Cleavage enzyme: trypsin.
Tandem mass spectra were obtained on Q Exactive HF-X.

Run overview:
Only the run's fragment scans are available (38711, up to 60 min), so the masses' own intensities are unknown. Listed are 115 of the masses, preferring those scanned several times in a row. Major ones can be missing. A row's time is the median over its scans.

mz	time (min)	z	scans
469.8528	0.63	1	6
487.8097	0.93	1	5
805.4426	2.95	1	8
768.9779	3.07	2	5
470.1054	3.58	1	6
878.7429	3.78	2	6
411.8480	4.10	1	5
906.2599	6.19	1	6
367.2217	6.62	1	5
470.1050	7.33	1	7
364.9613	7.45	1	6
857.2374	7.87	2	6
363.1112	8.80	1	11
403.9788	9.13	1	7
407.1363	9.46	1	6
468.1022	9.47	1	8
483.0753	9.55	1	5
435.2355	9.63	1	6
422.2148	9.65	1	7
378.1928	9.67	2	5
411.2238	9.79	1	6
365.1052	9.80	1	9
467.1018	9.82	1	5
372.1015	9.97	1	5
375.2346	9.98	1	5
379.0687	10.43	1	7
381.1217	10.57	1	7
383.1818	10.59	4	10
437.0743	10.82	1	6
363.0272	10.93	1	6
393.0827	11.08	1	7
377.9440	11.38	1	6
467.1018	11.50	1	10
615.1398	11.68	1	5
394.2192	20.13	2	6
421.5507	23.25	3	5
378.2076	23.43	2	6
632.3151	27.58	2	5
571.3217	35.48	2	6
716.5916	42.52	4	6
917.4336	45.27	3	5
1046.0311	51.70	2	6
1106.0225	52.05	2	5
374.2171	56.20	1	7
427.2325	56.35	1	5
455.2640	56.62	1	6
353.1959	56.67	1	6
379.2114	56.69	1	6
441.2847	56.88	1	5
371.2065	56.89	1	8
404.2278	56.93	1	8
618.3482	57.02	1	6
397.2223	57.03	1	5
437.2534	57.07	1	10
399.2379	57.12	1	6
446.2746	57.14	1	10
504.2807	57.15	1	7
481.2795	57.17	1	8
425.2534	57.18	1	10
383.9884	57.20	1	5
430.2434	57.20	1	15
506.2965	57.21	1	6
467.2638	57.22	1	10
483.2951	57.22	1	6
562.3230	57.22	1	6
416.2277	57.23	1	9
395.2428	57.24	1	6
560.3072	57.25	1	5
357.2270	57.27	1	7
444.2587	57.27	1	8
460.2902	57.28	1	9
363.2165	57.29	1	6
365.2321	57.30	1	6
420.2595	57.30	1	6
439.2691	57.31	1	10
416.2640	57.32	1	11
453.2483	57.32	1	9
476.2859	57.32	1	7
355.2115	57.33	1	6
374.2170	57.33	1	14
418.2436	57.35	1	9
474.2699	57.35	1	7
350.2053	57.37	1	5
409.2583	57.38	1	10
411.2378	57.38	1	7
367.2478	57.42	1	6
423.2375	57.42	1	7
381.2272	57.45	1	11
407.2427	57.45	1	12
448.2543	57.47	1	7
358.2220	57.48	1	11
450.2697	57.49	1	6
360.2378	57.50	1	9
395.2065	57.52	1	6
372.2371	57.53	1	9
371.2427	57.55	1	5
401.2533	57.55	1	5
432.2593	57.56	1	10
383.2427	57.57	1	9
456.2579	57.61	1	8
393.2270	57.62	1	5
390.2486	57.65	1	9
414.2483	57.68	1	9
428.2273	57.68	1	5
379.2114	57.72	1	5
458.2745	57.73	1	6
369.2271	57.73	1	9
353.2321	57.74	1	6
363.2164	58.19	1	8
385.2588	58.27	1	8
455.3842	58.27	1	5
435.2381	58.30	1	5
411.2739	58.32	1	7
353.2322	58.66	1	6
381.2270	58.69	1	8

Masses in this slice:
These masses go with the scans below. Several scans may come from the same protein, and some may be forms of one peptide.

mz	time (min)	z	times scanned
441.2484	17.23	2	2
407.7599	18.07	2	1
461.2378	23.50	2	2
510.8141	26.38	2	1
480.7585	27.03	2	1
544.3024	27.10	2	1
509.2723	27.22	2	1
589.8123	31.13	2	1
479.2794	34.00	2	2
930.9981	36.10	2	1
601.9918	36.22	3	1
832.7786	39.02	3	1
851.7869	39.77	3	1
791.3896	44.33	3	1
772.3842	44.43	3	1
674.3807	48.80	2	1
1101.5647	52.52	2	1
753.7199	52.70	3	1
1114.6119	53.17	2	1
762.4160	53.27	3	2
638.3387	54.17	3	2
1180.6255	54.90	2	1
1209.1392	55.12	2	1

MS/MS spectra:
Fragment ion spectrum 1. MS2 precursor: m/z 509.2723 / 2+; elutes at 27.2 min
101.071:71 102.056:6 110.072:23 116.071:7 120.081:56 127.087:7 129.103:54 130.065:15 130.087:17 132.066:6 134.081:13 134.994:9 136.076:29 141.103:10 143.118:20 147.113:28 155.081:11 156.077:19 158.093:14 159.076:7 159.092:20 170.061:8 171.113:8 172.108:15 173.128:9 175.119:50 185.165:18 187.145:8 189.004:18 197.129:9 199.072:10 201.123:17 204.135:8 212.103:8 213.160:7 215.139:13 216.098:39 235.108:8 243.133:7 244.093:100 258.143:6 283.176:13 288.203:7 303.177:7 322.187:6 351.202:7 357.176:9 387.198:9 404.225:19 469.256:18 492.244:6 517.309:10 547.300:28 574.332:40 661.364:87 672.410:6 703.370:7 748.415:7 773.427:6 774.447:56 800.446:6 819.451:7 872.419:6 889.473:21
Peak assignments: y1 +R 175.119; y3 +GA 303.177; y4 +T 404.225; y5 +I 517.309; y6 +G 574.332; y7 +S 661.364; y8 +L 774.447; y9 +D 889.473; b2 +[Carbamidomethyl]-AD 244.093; b3 +L 357.176; y1-NH3 158.093; y4-NH3 387.198; a1 101.071; a2 216.098; internal-GI-CO 143.118; internal-TG 159.076; internal-GI 171.113; internal-LS-CO 173.128; internal-IT-CO 187.145; internal-IT-H2O 197.129; internal-LS 201.123; internal-IT 215.139; internal-LSG 258.143
Possible peptides:
#1 [Carbamidomethyl]-ADLSGITGAR, probability 85%
#2 anything else, probability 15%

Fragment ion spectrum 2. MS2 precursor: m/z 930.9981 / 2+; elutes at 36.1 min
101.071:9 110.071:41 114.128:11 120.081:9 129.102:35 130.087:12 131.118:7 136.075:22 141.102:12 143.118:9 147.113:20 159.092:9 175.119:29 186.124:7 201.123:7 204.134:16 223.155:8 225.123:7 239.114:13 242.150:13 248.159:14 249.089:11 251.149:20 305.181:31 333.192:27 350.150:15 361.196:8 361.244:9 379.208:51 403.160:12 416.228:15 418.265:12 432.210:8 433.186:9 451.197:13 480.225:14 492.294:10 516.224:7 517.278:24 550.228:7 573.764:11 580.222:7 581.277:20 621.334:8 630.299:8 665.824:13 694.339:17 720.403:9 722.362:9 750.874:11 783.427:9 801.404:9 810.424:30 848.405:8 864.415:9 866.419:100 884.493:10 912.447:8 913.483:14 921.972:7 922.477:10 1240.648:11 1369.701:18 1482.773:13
Peak assignments: y1 +K 147.113; y2 +T 248.159; y3 +I 361.244; y6 +H[Carbamidomethyl]DI 783.427; y7 +T 884.493; y10 +NEL 1240.648; y11 +E 1369.701; y12 +L 1482.773; y13^2 +H 810.424; b2 +LQ 242.150; b3 +H 379.208; b4 +L 492.294; b5 +E 621.334; b7 +NE 864.415; b11^2 694.339; b12^2 +I 750.874; y1-H2O 129.102; y1-NH3 130.087; y13-H2O^2 801.404; b2-NH3 225.123; b3-H2O 361.196; p-H2O^2 921.972; p-NH3^2 922.477; Q immonium 101.071; H immonium 110.071
Possible peptides:
#1 LQHLENELTH[Carbamidomethyl]DIITK, probability 55%
#2 LQHLENELTHD[Carbamidomethyl]IITK, probability 10%
#3 anything else, probability 35%
Too few site-determining ions to place the modification firmly.

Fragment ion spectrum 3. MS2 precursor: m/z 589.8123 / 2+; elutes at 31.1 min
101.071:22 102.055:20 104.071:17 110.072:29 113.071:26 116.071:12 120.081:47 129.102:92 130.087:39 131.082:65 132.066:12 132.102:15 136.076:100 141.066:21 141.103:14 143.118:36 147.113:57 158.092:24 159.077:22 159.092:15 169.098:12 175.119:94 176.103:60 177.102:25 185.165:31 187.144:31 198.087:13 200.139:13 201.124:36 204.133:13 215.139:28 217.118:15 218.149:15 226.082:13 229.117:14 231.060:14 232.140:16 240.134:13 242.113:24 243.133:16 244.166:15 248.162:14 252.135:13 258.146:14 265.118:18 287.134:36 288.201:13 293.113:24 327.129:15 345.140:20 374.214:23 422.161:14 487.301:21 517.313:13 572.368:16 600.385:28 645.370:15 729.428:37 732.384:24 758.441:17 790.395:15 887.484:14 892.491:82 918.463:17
Peak assignments: y1 +R 175.119; y3 +AQ 374.214; y4 +I 487.301; y5 +L 600.385; y6 +E 729.428; y7 +Y 892.491; b1 +[Carbamidomethyl]-T 159.077; b2 +Q 287.134; y1-NH3 158.092; a1 131.082; Q immonium 101.071; E immonium 102.055; Y immonium 136.076
Possible peptides:
#1 [Carbamidomethyl]-TQYELIAQR, probability 80%
#2 anything else, probability 20%

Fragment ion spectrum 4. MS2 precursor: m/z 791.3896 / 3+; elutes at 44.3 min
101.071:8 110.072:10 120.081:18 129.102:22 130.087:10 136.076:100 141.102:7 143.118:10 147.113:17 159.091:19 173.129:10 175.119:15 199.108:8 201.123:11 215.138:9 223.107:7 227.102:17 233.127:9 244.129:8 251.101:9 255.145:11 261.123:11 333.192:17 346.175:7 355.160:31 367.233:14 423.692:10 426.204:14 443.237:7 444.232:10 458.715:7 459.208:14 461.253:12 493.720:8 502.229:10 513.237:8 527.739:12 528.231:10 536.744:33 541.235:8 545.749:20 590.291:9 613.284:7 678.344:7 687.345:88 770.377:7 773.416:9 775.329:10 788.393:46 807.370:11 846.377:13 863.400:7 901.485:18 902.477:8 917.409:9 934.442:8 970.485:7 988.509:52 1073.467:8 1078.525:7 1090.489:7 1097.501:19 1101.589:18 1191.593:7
Peak assignments: y1 +K 147.113; y2 +W 333.192; y3 +Q 461.253; y4 +E 590.291; y5 +P 687.345; y6 +T 788.393; y7 +L 901.485; y8 +S 988.509; y9 +L 1101.589; b7 863.400; b8 +A 934.442; y1-H2O 129.102; y1-NH3 130.087; y3-H2O 443.237; y6-H2O 770.377; b6-NH3 775.329; b7-NH3 846.377; b7-NH3^2 423.692; b8-NH3 917.409; b8-H2O^2 458.715; b8-NH3^2 459.208; b9-H2O^2 502.229; b10-H2O 1090.489; b10-H2O^2 545.749; internal-LS-CO 173.129; internal-TP 199.108; internal-LS 201.123; internal-LT 215.138; internal-SY-CO 223.107; internal-PE 227.102; internal-SY 251.101; internal-PEQ 355.160; Q immonium 101.071; Y immonium 136.076; W immonium 159.091
Possible peptides:
#1 [Carbamidomethyl]-QSNNKYAASSYLSLTPEQWK, probability 45%
#2 QSNNK[Carbamidomethyl]YAASSYLSLTPEQWK, probability 15%
#3 anything else, probability 40%
Too few site-determining ions to place the modification firmly.

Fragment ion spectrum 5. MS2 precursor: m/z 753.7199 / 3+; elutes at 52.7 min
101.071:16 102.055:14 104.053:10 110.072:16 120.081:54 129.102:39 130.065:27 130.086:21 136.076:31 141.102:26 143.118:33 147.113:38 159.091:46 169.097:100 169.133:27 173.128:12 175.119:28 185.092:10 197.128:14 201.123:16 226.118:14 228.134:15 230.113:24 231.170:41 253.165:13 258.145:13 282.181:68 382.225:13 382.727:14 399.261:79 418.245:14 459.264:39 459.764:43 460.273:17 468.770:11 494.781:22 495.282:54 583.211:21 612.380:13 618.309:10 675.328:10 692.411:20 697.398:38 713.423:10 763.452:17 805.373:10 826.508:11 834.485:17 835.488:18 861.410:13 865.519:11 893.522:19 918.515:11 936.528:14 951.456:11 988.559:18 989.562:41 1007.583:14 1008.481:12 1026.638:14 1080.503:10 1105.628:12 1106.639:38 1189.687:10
Peak assignments: y1 +K 147.113; y5 675.328; y6 +W 861.410; y7 +F 1008.481; b6 697.398; b8 +PV 893.522; y1-H2O 129.102; y1-NH3 130.086; y2-H2O 258.145; b2-NH3 253.165; Q immonium 101.071; E immonium 102.055; F immonium 120.081; W immonium 159.091
Possible peptides:
#1 LREQLGPVTQEFWD[Carbamidomethyl]NLEK, probability 30%
#2 anything else, probability 70%

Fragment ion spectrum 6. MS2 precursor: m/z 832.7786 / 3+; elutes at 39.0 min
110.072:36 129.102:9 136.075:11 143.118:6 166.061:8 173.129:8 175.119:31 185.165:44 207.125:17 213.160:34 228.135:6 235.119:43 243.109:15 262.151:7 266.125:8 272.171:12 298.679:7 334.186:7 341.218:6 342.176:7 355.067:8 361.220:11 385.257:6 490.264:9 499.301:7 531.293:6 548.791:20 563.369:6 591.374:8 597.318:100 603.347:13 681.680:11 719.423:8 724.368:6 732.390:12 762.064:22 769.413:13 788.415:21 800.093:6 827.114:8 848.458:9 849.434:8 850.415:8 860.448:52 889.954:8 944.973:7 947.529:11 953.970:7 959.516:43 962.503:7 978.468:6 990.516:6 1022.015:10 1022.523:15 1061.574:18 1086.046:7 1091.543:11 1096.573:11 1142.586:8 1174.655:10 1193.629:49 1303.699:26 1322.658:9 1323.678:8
Peak assignments: y1 +R 175.119; y2 +S 262.151; y3 +V 361.220; y4 +E 490.264; y5 +I 603.347; y6 +E 732.390; y7 +Q 860.448; y8 +V 959.516; y9 +H 1096.573; y9^2 548.791; y10 +P 1193.629; y10^2 597.318; y11 +E 1322.658; y17^2 1022.015; y19^2 +GA 1086.046; y19^3 724.368; y20^2 +L 1142.586; y20^3 762.064; b2 +VI 213.160; b7 719.423; b8 +E 848.458; b9 +V 947.529; b10 +N 1061.574; b10^2 531.293; b11 +L 1174.655; b12 +E 1303.699; b14^2 +PH 769.413; y16-NH3^2 944.973; a2 185.165; internal-PH-CO 207.125; internal-NL 228.135; internal-PH 235.119; internal-HQ 266.125; internal-PHV 334.186; H immonium 110.072; y17^2 isotope 1022.523
Possible peptides:
#1 VILGAHQEVNLEPHVQEIEVSR, probability 99%

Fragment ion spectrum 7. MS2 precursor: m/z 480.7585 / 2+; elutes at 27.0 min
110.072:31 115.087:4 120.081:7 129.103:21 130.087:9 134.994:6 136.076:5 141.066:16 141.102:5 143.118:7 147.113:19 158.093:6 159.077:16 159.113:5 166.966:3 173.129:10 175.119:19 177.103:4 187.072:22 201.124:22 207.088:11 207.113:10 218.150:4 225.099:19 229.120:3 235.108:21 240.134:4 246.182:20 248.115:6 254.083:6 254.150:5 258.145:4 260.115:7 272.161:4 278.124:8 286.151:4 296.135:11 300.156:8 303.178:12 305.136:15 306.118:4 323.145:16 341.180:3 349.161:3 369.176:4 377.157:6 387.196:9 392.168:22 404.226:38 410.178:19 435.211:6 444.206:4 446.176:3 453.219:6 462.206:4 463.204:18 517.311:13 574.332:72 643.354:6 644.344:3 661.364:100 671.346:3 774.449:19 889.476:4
Relative to scan 1, this peptide measures about 57.03 Da lighter. Shared peaks include that scan's y1, y3, y4, y5, y6, y7, y8 and y9. Shifted by that mass: that scan's b2 to 187.072, b3 to 300.156.
Peak assignments: y1 +R 175.119; y3 +GA 303.178; y4 +T 404.226; y5 +I 517.311; y6 +G 574.332; y7 +S 661.364; y8 +L 774.449; y9 +D 889.476; b2 +AD 187.072; b3 +L 300.156; b5 +SG 444.206; y1-NH3 158.093; y3-NH3 286.151; y4-NH3 387.196; y7-H2O 643.354; y7-NH3 644.344; b4-H2O 369.176; a2 159.077; a3 272.161; internal-LS-CO 173.129; internal-LS 201.124; internal-DL 229.120; internal-LSG-H2O 240.134; internal-LSG 258.145
Possible peptides:
#1 ADLSGITGAR, probability 99%

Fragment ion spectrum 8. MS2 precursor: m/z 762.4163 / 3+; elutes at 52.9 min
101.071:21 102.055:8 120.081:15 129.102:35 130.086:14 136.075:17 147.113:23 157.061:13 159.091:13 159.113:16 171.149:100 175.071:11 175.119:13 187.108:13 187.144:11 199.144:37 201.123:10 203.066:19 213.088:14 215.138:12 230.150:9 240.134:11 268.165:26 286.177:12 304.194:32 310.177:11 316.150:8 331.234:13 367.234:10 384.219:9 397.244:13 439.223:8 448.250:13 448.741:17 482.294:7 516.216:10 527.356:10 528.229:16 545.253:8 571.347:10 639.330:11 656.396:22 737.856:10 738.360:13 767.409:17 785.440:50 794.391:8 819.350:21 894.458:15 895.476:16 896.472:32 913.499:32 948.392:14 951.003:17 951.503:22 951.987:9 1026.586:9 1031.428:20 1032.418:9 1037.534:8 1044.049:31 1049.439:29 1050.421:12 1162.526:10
Peak assignments: y1 +K 147.113; y2 +Y 310.177; y3 +E 439.223; y8 1037.534; y11^2 +H[Carbamidomethyl]QD 737.856; y12^2 +L 794.391; y14^2 +TV 894.458; y15^2 +L 951.003; y17^2 +SV 1044.049; b2 +VV 199.144; b3 +S 286.177; y1-H2O 129.102; y1-NH3 130.086; b3-H2O 268.165; b4-H2O 367.234; a2 171.149; Q immonium 101.071; E immonium 102.055; Y immonium 136.075; W immonium 159.091; y11^2 isotope 738.360; y15^2 isotope 951.503
Possible peptides:
#1 VVSVLTVLH[Carbamidomethyl]QDWLNGKEYK, probability 60%
#2 VVSVLTVLHQD[Carbamidomethyl]WLNGKEYK, probability 10%
#3 anything else, probability 30%
Too few site-determining ions to place the modification firmly.

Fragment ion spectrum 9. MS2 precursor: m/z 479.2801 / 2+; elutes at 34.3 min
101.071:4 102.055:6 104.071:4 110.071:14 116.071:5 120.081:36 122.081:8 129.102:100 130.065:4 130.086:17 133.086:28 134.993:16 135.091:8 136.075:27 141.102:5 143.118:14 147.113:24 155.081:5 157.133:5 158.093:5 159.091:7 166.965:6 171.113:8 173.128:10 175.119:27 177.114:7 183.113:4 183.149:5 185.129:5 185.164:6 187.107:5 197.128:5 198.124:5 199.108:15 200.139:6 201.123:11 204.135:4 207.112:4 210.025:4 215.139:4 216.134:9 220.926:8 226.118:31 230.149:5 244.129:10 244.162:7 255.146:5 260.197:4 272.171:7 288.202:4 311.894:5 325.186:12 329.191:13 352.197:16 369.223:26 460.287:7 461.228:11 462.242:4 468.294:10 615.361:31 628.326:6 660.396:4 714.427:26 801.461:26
Peak assignments: y1 +R 175.119; y2 +P 272.171; y3 +P 369.223; y4 +V 468.294; y5 +F 615.361; y6 +V 714.427; y7 +S 801.461; b2 +[Carbamidomethyl]-VS 244.129; y1-NH3 158.093; y2-NH3 255.146; y3-NH3 352.197; b2-H2O 226.118; b3-H2O 325.186; a1 129.102; a2 216.134; internal-SV 187.107; internal-VP 197.128; F immonium 120.081
Possible peptides:
#1 [Carbamidomethyl]-VSVFVPPR, probability 90%

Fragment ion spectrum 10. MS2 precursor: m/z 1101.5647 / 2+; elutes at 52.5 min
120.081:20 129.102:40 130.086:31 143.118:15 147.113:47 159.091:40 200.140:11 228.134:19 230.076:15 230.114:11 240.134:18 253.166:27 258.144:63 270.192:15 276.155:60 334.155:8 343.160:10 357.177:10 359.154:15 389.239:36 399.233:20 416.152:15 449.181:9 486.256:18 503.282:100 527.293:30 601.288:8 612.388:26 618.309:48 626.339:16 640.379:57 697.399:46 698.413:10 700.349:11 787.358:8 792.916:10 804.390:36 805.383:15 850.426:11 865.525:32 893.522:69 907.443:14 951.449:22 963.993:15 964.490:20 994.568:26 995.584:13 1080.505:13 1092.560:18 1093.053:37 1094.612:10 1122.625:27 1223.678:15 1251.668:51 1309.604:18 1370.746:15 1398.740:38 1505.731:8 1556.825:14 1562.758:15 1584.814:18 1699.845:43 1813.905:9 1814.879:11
Peak assignments: y1 +K 147.113; y2 +E 276.155; y3 +L 389.239; y4 +N 503.282; y5 +D 618.309; y6 +W 804.390; y7 +F 951.449; y8 +E 1080.505; y10 +TQ 1309.604; y12 +PV 1505.731; y13 +G 1562.758; b2 +LR 270.192; b3 +E 399.233; b4 +Q 527.293; b5 +L 640.379; b6 +G 697.399; b8 +PV 893.522; b9 +T 994.568; b10 +Q 1122.625; b11 +E 1251.668; b11^2 626.339; b12 +F 1398.740; b13 +W 1584.814; b13^2 792.916; b14 +D 1699.845; b14^2 850.426; b15^2 +N 907.443; b16^2 +L 963.993; y1-H2O 129.102; y1-NH3 130.086; y2-H2O 258.144; y4-NH3 486.256; y5-NH3 601.288; y6-NH3 787.358; b2-NH3 253.166; a8 865.525; a11 1223.678; a12 1370.746; a13 1556.825; p-H2O^2 1092.560; p-NH3^2 1093.053; internal-NL-CO 200.140; internal-NL 228.134; internal-DN 230.076; internal-TQ 230.114; internal-FW 334.155; internal-DNL 343.160; internal-NLE 357.177; internal-TQE 359.154; internal-FWD 449.181; F immonium 120.081; W immonium 159.091; b16^2 isotope 964.490
Possible peptides:
#1 LREQLGPVTQEFWDNLEK, probability 99%

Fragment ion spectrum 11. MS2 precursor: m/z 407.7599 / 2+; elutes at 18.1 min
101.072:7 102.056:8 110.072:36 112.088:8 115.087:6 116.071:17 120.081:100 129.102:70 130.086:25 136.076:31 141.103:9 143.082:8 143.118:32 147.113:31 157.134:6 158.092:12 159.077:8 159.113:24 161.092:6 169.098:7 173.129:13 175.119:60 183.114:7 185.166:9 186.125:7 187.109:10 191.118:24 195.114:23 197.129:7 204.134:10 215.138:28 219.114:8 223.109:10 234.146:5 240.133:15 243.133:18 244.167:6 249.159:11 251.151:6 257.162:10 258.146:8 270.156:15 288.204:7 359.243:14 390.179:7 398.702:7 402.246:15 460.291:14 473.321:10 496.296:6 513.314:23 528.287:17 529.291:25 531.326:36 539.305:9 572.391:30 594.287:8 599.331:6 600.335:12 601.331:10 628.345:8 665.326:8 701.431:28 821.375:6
Peak assignments: y1 +R 175.119; y4 +AVK 473.321; y5 +V 572.391; y6 +E 701.431; b2 +LE 243.133; y1-NH3 158.092; a2 215.138; E immonium 102.056; R-NH3 immonium 112.088
Possible peptides:
#1 LEVAVKR, probability 60%
#2 LEVIKGR, probability 10%
#3 anything else, probability 30%
The fragments do not clearly separate these candidates.

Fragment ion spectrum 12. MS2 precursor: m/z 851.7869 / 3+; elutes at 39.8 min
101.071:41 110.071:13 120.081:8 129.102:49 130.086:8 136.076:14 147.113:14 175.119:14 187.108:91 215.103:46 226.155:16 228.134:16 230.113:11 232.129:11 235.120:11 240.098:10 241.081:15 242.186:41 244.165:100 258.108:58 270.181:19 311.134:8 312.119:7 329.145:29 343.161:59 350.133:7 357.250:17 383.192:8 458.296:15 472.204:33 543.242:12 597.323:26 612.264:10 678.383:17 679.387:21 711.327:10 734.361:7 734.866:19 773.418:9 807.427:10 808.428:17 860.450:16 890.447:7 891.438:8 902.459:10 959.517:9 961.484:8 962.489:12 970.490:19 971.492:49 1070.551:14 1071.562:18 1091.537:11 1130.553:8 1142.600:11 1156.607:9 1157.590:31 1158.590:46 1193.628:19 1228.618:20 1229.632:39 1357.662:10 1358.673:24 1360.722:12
Peak assignments: y1 +R 175.119; y7 860.450; y8 +V 959.517; y10 +PH 1193.628; y10^2 597.323; y20^2 1142.600; b2 +[Carbamidomethyl]-VI 270.181; b12 1360.722; a1 129.102; a2 242.186; Q immonium 101.071; H immonium 110.071
Possible peptides:
#1 [Carbamidomethyl]-VILGAHQEVNLEPHVQEIEVSR, probability 35%
#2 anything else, probability 65%

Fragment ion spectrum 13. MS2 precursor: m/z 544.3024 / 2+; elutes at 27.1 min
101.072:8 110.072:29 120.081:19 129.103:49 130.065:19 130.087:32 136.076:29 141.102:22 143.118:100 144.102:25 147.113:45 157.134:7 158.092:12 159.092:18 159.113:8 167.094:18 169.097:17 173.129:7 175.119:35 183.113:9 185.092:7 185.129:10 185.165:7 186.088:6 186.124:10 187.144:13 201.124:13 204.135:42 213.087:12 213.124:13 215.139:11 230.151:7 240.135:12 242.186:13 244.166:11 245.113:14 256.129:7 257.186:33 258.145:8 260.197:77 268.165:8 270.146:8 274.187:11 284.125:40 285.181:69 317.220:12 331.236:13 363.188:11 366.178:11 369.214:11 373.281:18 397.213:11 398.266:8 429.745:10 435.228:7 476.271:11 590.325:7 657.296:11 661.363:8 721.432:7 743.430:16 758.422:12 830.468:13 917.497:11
Peak assignments: y1 +K 147.113; y3 +TD 363.188; y4 +I 476.271; y7 +PAV 743.430; y8 +S 830.468; y9 +S 917.497; b2 +[Carbamidomethyl]-LS 258.145; y1-H2O 129.103; y1-NH3 130.087; y2-NH3 245.113; b2-H2O 240.135; a1 143.118; a2 230.151; internal-SPA 256.129; internal-PAV 268.165
Possible peptides:
#1 [Carbamidomethyl]-LSSPAVITDK, probability 90%

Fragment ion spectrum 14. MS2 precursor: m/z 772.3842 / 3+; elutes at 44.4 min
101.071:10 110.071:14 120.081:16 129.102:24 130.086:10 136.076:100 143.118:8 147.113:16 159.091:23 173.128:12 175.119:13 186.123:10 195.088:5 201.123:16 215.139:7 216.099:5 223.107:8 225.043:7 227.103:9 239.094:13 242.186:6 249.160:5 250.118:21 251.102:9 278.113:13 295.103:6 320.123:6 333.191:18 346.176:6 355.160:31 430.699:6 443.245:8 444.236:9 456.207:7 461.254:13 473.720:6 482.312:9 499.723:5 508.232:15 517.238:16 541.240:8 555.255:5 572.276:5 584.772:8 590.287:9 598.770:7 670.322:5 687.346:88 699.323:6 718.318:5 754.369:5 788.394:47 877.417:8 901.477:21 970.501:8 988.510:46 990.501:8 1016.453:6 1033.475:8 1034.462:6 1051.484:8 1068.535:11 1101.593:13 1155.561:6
Peak assignments: y1 +K 147.113; y2 +W 333.191; y3 +Q 461.254; y4 +E 590.287; y5 +P 687.346; y6 +T 788.394; y7 +L 901.477; y8 +S 988.510; y9 +L 1101.593; b2 +QS 216.099; b5 +NNK 572.276; b8 +YAA 877.417; b10 +SS 1051.484; y1-H2O 129.102; y1-NH3 130.086; y5-NH3 670.322; y8-H2O 970.501; b5-NH3 555.255; b6-NH3 718.318; b8-NH3^2 430.699; b9-H2O^2 473.720; b10-H2O 1033.475; b10-NH3 1034.462; b10-H2O^2 517.238; b11-H2O^2 598.770; b13-NH3^2 699.323; a1 101.071; internal-LS-CO 173.128; internal-LS 201.123; internal-LT 215.139; internal-SY-CO 223.107; internal-PE 227.103; internal-SY 251.102; internal-PEQ 355.160; internal-TPEQ 456.207; internal-PEQW 541.240; Y immonium 136.076; W immonium 159.091
Possible peptides:
#1 QSNNKYAASSYLSLTPEQWK, probability 99%

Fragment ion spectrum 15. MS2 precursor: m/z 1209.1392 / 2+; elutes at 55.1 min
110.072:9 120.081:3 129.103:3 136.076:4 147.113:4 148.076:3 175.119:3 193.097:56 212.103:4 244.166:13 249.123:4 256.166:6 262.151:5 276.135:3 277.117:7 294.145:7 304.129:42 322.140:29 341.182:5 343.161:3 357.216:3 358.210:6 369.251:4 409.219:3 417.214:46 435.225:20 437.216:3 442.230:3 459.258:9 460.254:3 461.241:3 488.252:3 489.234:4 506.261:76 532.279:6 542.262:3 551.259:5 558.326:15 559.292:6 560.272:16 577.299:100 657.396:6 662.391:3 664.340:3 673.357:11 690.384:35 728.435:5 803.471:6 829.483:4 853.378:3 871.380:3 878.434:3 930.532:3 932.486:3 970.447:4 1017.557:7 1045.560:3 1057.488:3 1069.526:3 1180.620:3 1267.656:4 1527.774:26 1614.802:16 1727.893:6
Peak assignments: y1 +K 147.113; y2 +P 244.166; y3 +N 358.210; y4 +T 459.258; y5 +V 558.326; y6 +V 657.396; y7 +A 728.435; y8 +T 829.483; y9 +T 930.532; y10 +S 1017.557; y11 +Y 1180.620; y12 +S 1267.656; y14 +PY 1527.774; y15 +S 1614.802; y16 +L 1727.893; b2 +[Carbamidomethyl]-YT 322.140; b3 +I 435.225; b4 +A 506.261; b5 +A 577.299; b6 +L 690.384; b7 +L 803.471; y1-H2O 129.103; y3-NH3 341.182; y4-NH3 442.230; b2-H2O 304.129; b3-H2O 417.214; b4-H2O 488.252; b5-H2O 559.292; a1 193.097; a2 294.145; a6 662.391; internal-NP 212.103; internal-IAA 256.166; internal-TIAA 357.216; internal-IAAL 369.251; internal-LSPY 461.241; Y immonium 136.076
Possible peptides:
#1 [Carbamidomethyl]-YTIAALLSPYSYSTTAVVTNPK, probability 70%
#2 anything else, probability 30%

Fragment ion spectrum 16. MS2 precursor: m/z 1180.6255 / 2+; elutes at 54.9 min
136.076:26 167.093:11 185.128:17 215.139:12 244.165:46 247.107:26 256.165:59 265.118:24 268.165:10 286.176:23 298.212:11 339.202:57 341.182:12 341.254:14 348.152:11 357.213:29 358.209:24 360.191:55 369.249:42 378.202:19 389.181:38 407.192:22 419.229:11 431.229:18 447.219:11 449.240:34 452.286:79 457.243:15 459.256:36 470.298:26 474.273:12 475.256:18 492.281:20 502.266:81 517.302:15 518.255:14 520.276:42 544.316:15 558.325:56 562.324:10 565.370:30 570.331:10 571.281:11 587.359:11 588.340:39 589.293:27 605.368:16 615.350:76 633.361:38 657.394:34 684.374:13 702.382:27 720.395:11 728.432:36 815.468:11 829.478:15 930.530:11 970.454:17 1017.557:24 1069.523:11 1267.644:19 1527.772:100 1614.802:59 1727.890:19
Peak assignments: y2 +PK 244.165; y3 +N 358.209; y4 +T 459.256; y5 +V 558.325; y6 +V 657.394; y7 +A 728.432; y8 +T 829.478; y10 +ST 1017.557; y12 +SY 1267.644; y14 +PY 1527.772; y15 +S 1614.802; y16 +L 1727.890; b2 +YT 265.118; b3 +I 378.202; b4 +A 449.240; b5 +A 520.276; b6 +L 633.361; b9 +LSP 930.530; y3-NH3 341.182; b2-H2O 247.107; b3-H2O 360.191; b4-H2O 431.229; b5-H2O 502.266; b6-H2O 615.350; b8-H2O 815.468; a5 492.281; a6 605.368; internal-IA 185.128; internal-TI 215.139; internal-IAA 256.165; internal-TIA-H2O 268.165; internal-TIA 286.176; internal-ALL 298.212; internal-TIAA 357.213; internal-IAAL 369.249; Y immonium 136.076
Possible peptides:
#1 YTIAALLSPYSYSTTAVVTNPK, probability 99%

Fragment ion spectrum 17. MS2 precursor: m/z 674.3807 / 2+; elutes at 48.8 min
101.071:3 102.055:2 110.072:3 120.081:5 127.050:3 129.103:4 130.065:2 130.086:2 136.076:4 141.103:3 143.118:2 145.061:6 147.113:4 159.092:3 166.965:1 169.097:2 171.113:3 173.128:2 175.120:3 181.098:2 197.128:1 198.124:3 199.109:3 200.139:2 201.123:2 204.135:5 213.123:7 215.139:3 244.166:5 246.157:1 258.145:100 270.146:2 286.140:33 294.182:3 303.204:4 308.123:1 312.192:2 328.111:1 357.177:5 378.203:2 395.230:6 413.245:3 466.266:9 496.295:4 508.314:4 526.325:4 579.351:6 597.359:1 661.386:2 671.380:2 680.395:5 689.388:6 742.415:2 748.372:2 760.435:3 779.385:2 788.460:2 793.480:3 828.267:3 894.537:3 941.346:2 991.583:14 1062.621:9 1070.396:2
Peak assignments: y1 +K 147.113; y2 +G 204.135; y3 +V 303.204; y4 +Y 466.266; y5 +L 579.351; y6 +T 680.395; y7 +L 793.480; y8 +T 894.537; y9 +P 991.583; y9^2 496.295; y10 +A 1062.621; b2 +[Carbamidomethyl]-DI 286.140; b3 +A 357.177; y1-H2O 129.103; y1-NH3 130.086; a1 145.061; a2 258.145; internal-AP-CO 141.103; internal-AP 169.097; internal-PT-CO 171.113; internal-PT-H2O 181.098; internal-TL-H2O 197.128; internal-PT 199.109; internal-TL 215.139; internal-APT 270.146; internal-PTL-H2O 294.182; internal-PTL 312.192; internal-TLY 378.203; internal-PTLTL 526.325; internal-PTLTLY 689.388; Y immonium 136.076
Possible peptides:
#1 [Carbamidomethyl]-DIAPTLTLYVGK, probability 65%
#2 D[Carbamidomethyl]IAPTLTLYVGK, probability 5%
#3 anything else, probability 30%
Too few site-determining ions to place the modification firmly.

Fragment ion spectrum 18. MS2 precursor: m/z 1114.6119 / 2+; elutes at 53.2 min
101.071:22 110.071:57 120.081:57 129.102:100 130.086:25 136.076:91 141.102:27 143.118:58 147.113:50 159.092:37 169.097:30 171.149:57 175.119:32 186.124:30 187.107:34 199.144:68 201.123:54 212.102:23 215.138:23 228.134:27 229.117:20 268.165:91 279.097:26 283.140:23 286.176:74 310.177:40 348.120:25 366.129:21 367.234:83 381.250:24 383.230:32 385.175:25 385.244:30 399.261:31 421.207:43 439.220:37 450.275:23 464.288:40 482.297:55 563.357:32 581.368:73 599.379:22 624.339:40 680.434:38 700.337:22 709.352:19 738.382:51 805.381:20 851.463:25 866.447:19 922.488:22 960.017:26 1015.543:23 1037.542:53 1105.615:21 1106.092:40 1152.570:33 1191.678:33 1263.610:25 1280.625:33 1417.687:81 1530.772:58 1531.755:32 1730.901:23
Peak assignments: y1 +K 147.113; y2 +Y 310.177; y3 +E 439.220; y5 +GK 624.339; y6 +N 738.382; y7 +L 851.463; y8 +W 1037.542; y9 +D 1152.570; y10 +Q 1280.625; y11 +H 1417.687; y11^2 709.352; y12 +L 1530.772; y14 +TV 1730.901; y15^2 +L 922.488; y17^2 +SV 1015.543; b2 +VV 199.144; b3 +S 286.176; b4 +V 385.244; b6 +LT 599.379; b11 1191.678; b17^2 960.017; y1-H2O 129.102; y1-NH3 130.086; y3-H2O 421.207; y10-NH3 1263.610; y11-H2O^2 700.337; b3-H2O 268.165; b4-H2O 367.234; b6-H2O 581.368; b7-H2O 680.434; a2 171.149; p-H2O^2 1105.615; p-NH3^2 1106.092; internal-VS-H2O 169.097; internal-GK 186.124; internal-VS 187.107; internal-TV 201.123; internal-LT 215.138; internal-LN 228.134; internal-VSVL 399.261; Q immonium 101.071; H immonium 110.071; Y immonium 136.076; W immonium 159.092
Possible peptides:
#1 VVSVLTVLHQDWLNGKEYK, probability 99%

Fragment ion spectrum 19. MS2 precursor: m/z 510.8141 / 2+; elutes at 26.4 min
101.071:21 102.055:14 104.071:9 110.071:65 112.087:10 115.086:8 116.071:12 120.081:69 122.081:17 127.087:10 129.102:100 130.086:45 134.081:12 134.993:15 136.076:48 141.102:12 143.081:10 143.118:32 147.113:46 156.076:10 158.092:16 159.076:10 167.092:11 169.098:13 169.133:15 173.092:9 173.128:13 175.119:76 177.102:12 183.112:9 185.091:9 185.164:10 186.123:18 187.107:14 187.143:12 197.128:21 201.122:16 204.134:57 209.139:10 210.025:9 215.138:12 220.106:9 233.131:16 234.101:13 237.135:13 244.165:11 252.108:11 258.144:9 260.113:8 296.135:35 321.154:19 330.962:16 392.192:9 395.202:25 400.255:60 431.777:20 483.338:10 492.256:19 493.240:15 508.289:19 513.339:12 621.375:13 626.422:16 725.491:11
Peak assignments: y1 +K 147.113; y2 +G 204.134; y4 +PV 400.255; y5 +I 513.339; y6 +I 626.422; y7 +V 725.491; y8^2 +H 431.777; b2 +GT 159.076; b3 +H 296.135; b4 +V 395.202; b5 +I 508.289; b6 +I 621.375; y1-H2O 129.102; y1-NH3 130.086; y2-H2O 186.123; y2-NH3 187.107; H immonium 110.071
Possible peptides:
#1 GTHVIIPVGK, probability 99%

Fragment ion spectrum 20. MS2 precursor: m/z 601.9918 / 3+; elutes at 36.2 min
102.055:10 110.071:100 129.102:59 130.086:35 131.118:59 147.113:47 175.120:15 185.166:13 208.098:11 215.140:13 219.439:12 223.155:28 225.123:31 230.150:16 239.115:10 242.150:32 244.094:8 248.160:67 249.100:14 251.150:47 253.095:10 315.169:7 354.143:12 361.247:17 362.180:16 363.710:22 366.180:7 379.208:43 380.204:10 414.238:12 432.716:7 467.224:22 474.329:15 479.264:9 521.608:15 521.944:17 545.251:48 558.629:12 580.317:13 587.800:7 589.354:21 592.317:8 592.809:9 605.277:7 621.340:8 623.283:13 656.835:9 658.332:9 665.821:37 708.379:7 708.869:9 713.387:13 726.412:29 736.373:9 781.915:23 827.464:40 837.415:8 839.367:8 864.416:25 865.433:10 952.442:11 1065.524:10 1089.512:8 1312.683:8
Peak assignments: y1 +K 147.113; y2 +T 248.160; y3 +I 361.247; y4 +I 474.329; y5 +D 589.354; y6 +H 726.412; y6^2 363.710; y7 +T 827.464; y7^2 414.238; y10^2 +NEL 592.317; y11 +E 1312.683; y11^2 656.835; y12^2 +L 713.387; y13^2 +H 781.915; y13^3 521.608; b2 +LQ 242.150; b3 +H 379.208; b5 +LE 621.340; b7 +NE 864.416; b7^2 432.716; b11^2 665.821; y1-H2O 129.102; y1-NH3 130.086; y2-H2O 230.150; y14-NH3^2 837.415; b2-NH3 225.123; b3-NH3 362.180; internal-LT 215.140; internal-HL-CO 223.155; internal-TH 239.115; internal-EN 244.094; internal-HL 251.150; internal-THD 354.143; internal-LTHD 467.224; internal-HDII 479.264; E immonium 102.055; H immonium 110.071; y13^3 isotope 521.944
Possible peptides:
#1 LQHLENELTHDIITK, probability 99%

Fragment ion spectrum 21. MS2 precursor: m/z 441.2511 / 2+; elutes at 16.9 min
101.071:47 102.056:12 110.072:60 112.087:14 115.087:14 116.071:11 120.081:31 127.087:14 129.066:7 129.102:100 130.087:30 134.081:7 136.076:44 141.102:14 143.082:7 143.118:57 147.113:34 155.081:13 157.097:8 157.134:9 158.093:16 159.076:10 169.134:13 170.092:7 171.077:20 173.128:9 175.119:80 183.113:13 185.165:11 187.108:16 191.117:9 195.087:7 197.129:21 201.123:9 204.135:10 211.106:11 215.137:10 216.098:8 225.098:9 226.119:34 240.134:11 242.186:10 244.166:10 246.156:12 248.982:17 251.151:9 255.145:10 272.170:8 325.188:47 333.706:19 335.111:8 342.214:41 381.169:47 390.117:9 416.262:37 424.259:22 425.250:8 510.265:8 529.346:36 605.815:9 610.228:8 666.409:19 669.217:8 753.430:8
Peak assignments: y1 +R 175.119; y2 +A 246.156; y4 +GL 416.262; y5 +L 529.346; y6 +H 666.409; y6^2 333.706; y7 +S 753.430; b1 +[Carbamidomethyl]-A 129.066; b2 +S 216.098; y1-NH3 158.093; y3-NH3 342.214; a1 101.071; H immonium 110.072; R-NH3 immonium 112.087
Possible peptides:
#1 [Carbamidomethyl]-ASHLGLAR, probability 85%
#2 anything else, probability 15%

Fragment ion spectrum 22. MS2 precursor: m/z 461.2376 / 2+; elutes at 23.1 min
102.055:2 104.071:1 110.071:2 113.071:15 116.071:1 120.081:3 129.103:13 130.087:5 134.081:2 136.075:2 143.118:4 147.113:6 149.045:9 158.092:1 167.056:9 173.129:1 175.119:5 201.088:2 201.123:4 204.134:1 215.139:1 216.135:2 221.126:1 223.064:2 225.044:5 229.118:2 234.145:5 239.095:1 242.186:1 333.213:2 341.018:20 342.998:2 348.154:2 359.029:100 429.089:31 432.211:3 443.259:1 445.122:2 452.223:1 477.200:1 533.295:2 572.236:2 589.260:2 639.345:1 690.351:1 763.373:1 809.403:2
Peak assignments: y1 +K 147.113; y2 +S 234.145; y4 +MS 452.223; y1-H2O 129.103; y1-NH3 130.087; y2-H2O 216.135; E immonium 102.055
Possible peptides:
#1 [Carbamidomethyl]-AVIEMSSK, probability 40%
#2 KLMDEASK, probability 10%
#3 anything else, probability 50%
The fragments do not clearly separate these candidates.

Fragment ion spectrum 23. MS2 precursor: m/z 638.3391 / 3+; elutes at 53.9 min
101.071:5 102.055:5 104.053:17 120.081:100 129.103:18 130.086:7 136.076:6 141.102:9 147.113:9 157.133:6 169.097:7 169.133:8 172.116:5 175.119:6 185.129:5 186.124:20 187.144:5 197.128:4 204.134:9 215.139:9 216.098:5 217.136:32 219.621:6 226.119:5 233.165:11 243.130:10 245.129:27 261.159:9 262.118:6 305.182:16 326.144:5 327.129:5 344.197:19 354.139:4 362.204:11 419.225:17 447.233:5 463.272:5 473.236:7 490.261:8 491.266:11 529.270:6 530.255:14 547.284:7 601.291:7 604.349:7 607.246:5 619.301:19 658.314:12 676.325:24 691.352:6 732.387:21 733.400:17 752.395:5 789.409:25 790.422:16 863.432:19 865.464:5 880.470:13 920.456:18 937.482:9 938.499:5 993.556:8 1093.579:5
Peak assignments: -
Possible peptides: no reliable match

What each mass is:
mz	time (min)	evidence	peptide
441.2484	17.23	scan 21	[Carbamidomethyl]-ASHLGLAR
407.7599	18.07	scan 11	LEVAVKR (uncertain)
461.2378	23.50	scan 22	[Carbamidomethyl]-AVIEMSSK (only a guess)
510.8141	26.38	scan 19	GTHVIIPVGK
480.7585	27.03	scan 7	ADLSGITGAR
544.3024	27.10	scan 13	[Carbamidomethyl]-LSSPAVITDK
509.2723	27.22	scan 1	[Carbamidomethyl]-ADLSGITGAR
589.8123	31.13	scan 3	[Carbamidomethyl]-TQYELIAQR (uncertain)
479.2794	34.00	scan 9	[Carbamidomethyl]-VSVFVPPR
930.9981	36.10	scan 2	LQHLENELTH[Carbamidomethyl]DIITK (uncertain)
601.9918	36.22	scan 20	LQHLENELTHDIITK
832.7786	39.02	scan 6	VILGAHQEVNLEPHVQEIEVSR
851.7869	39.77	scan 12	[Carbamidomethyl]-VILGAHQEVNLEPHVQEIEVSR (only a guess)
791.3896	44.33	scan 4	[Carbamidomethyl]-QSNNKYAASSYLSLTPEQWK (only a guess)
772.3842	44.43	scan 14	QSNNKYAASSYLSLTPEQWK
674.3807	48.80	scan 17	[Carbamidomethyl]-DIAPTLTLYVGK (uncertain)
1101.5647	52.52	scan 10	LREQLGPVTQEFWDNLEK
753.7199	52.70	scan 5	LREQLGPVTQEFWD[Carbamidomethyl]NLEK (only a guess)
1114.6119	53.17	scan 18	VVSVLTVLHQDWLNGKEYK
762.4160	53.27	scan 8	VVSVLTVLH[Carbamidomethyl]QDWLNGKEYK (uncertain)
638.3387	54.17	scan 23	unassigned
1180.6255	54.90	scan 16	YTIAALLSPYSYSTTAVVTNPK
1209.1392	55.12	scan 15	[Carbamidomethyl]-YTIAALLSPYSYSTTAVVTNPK (uncertain)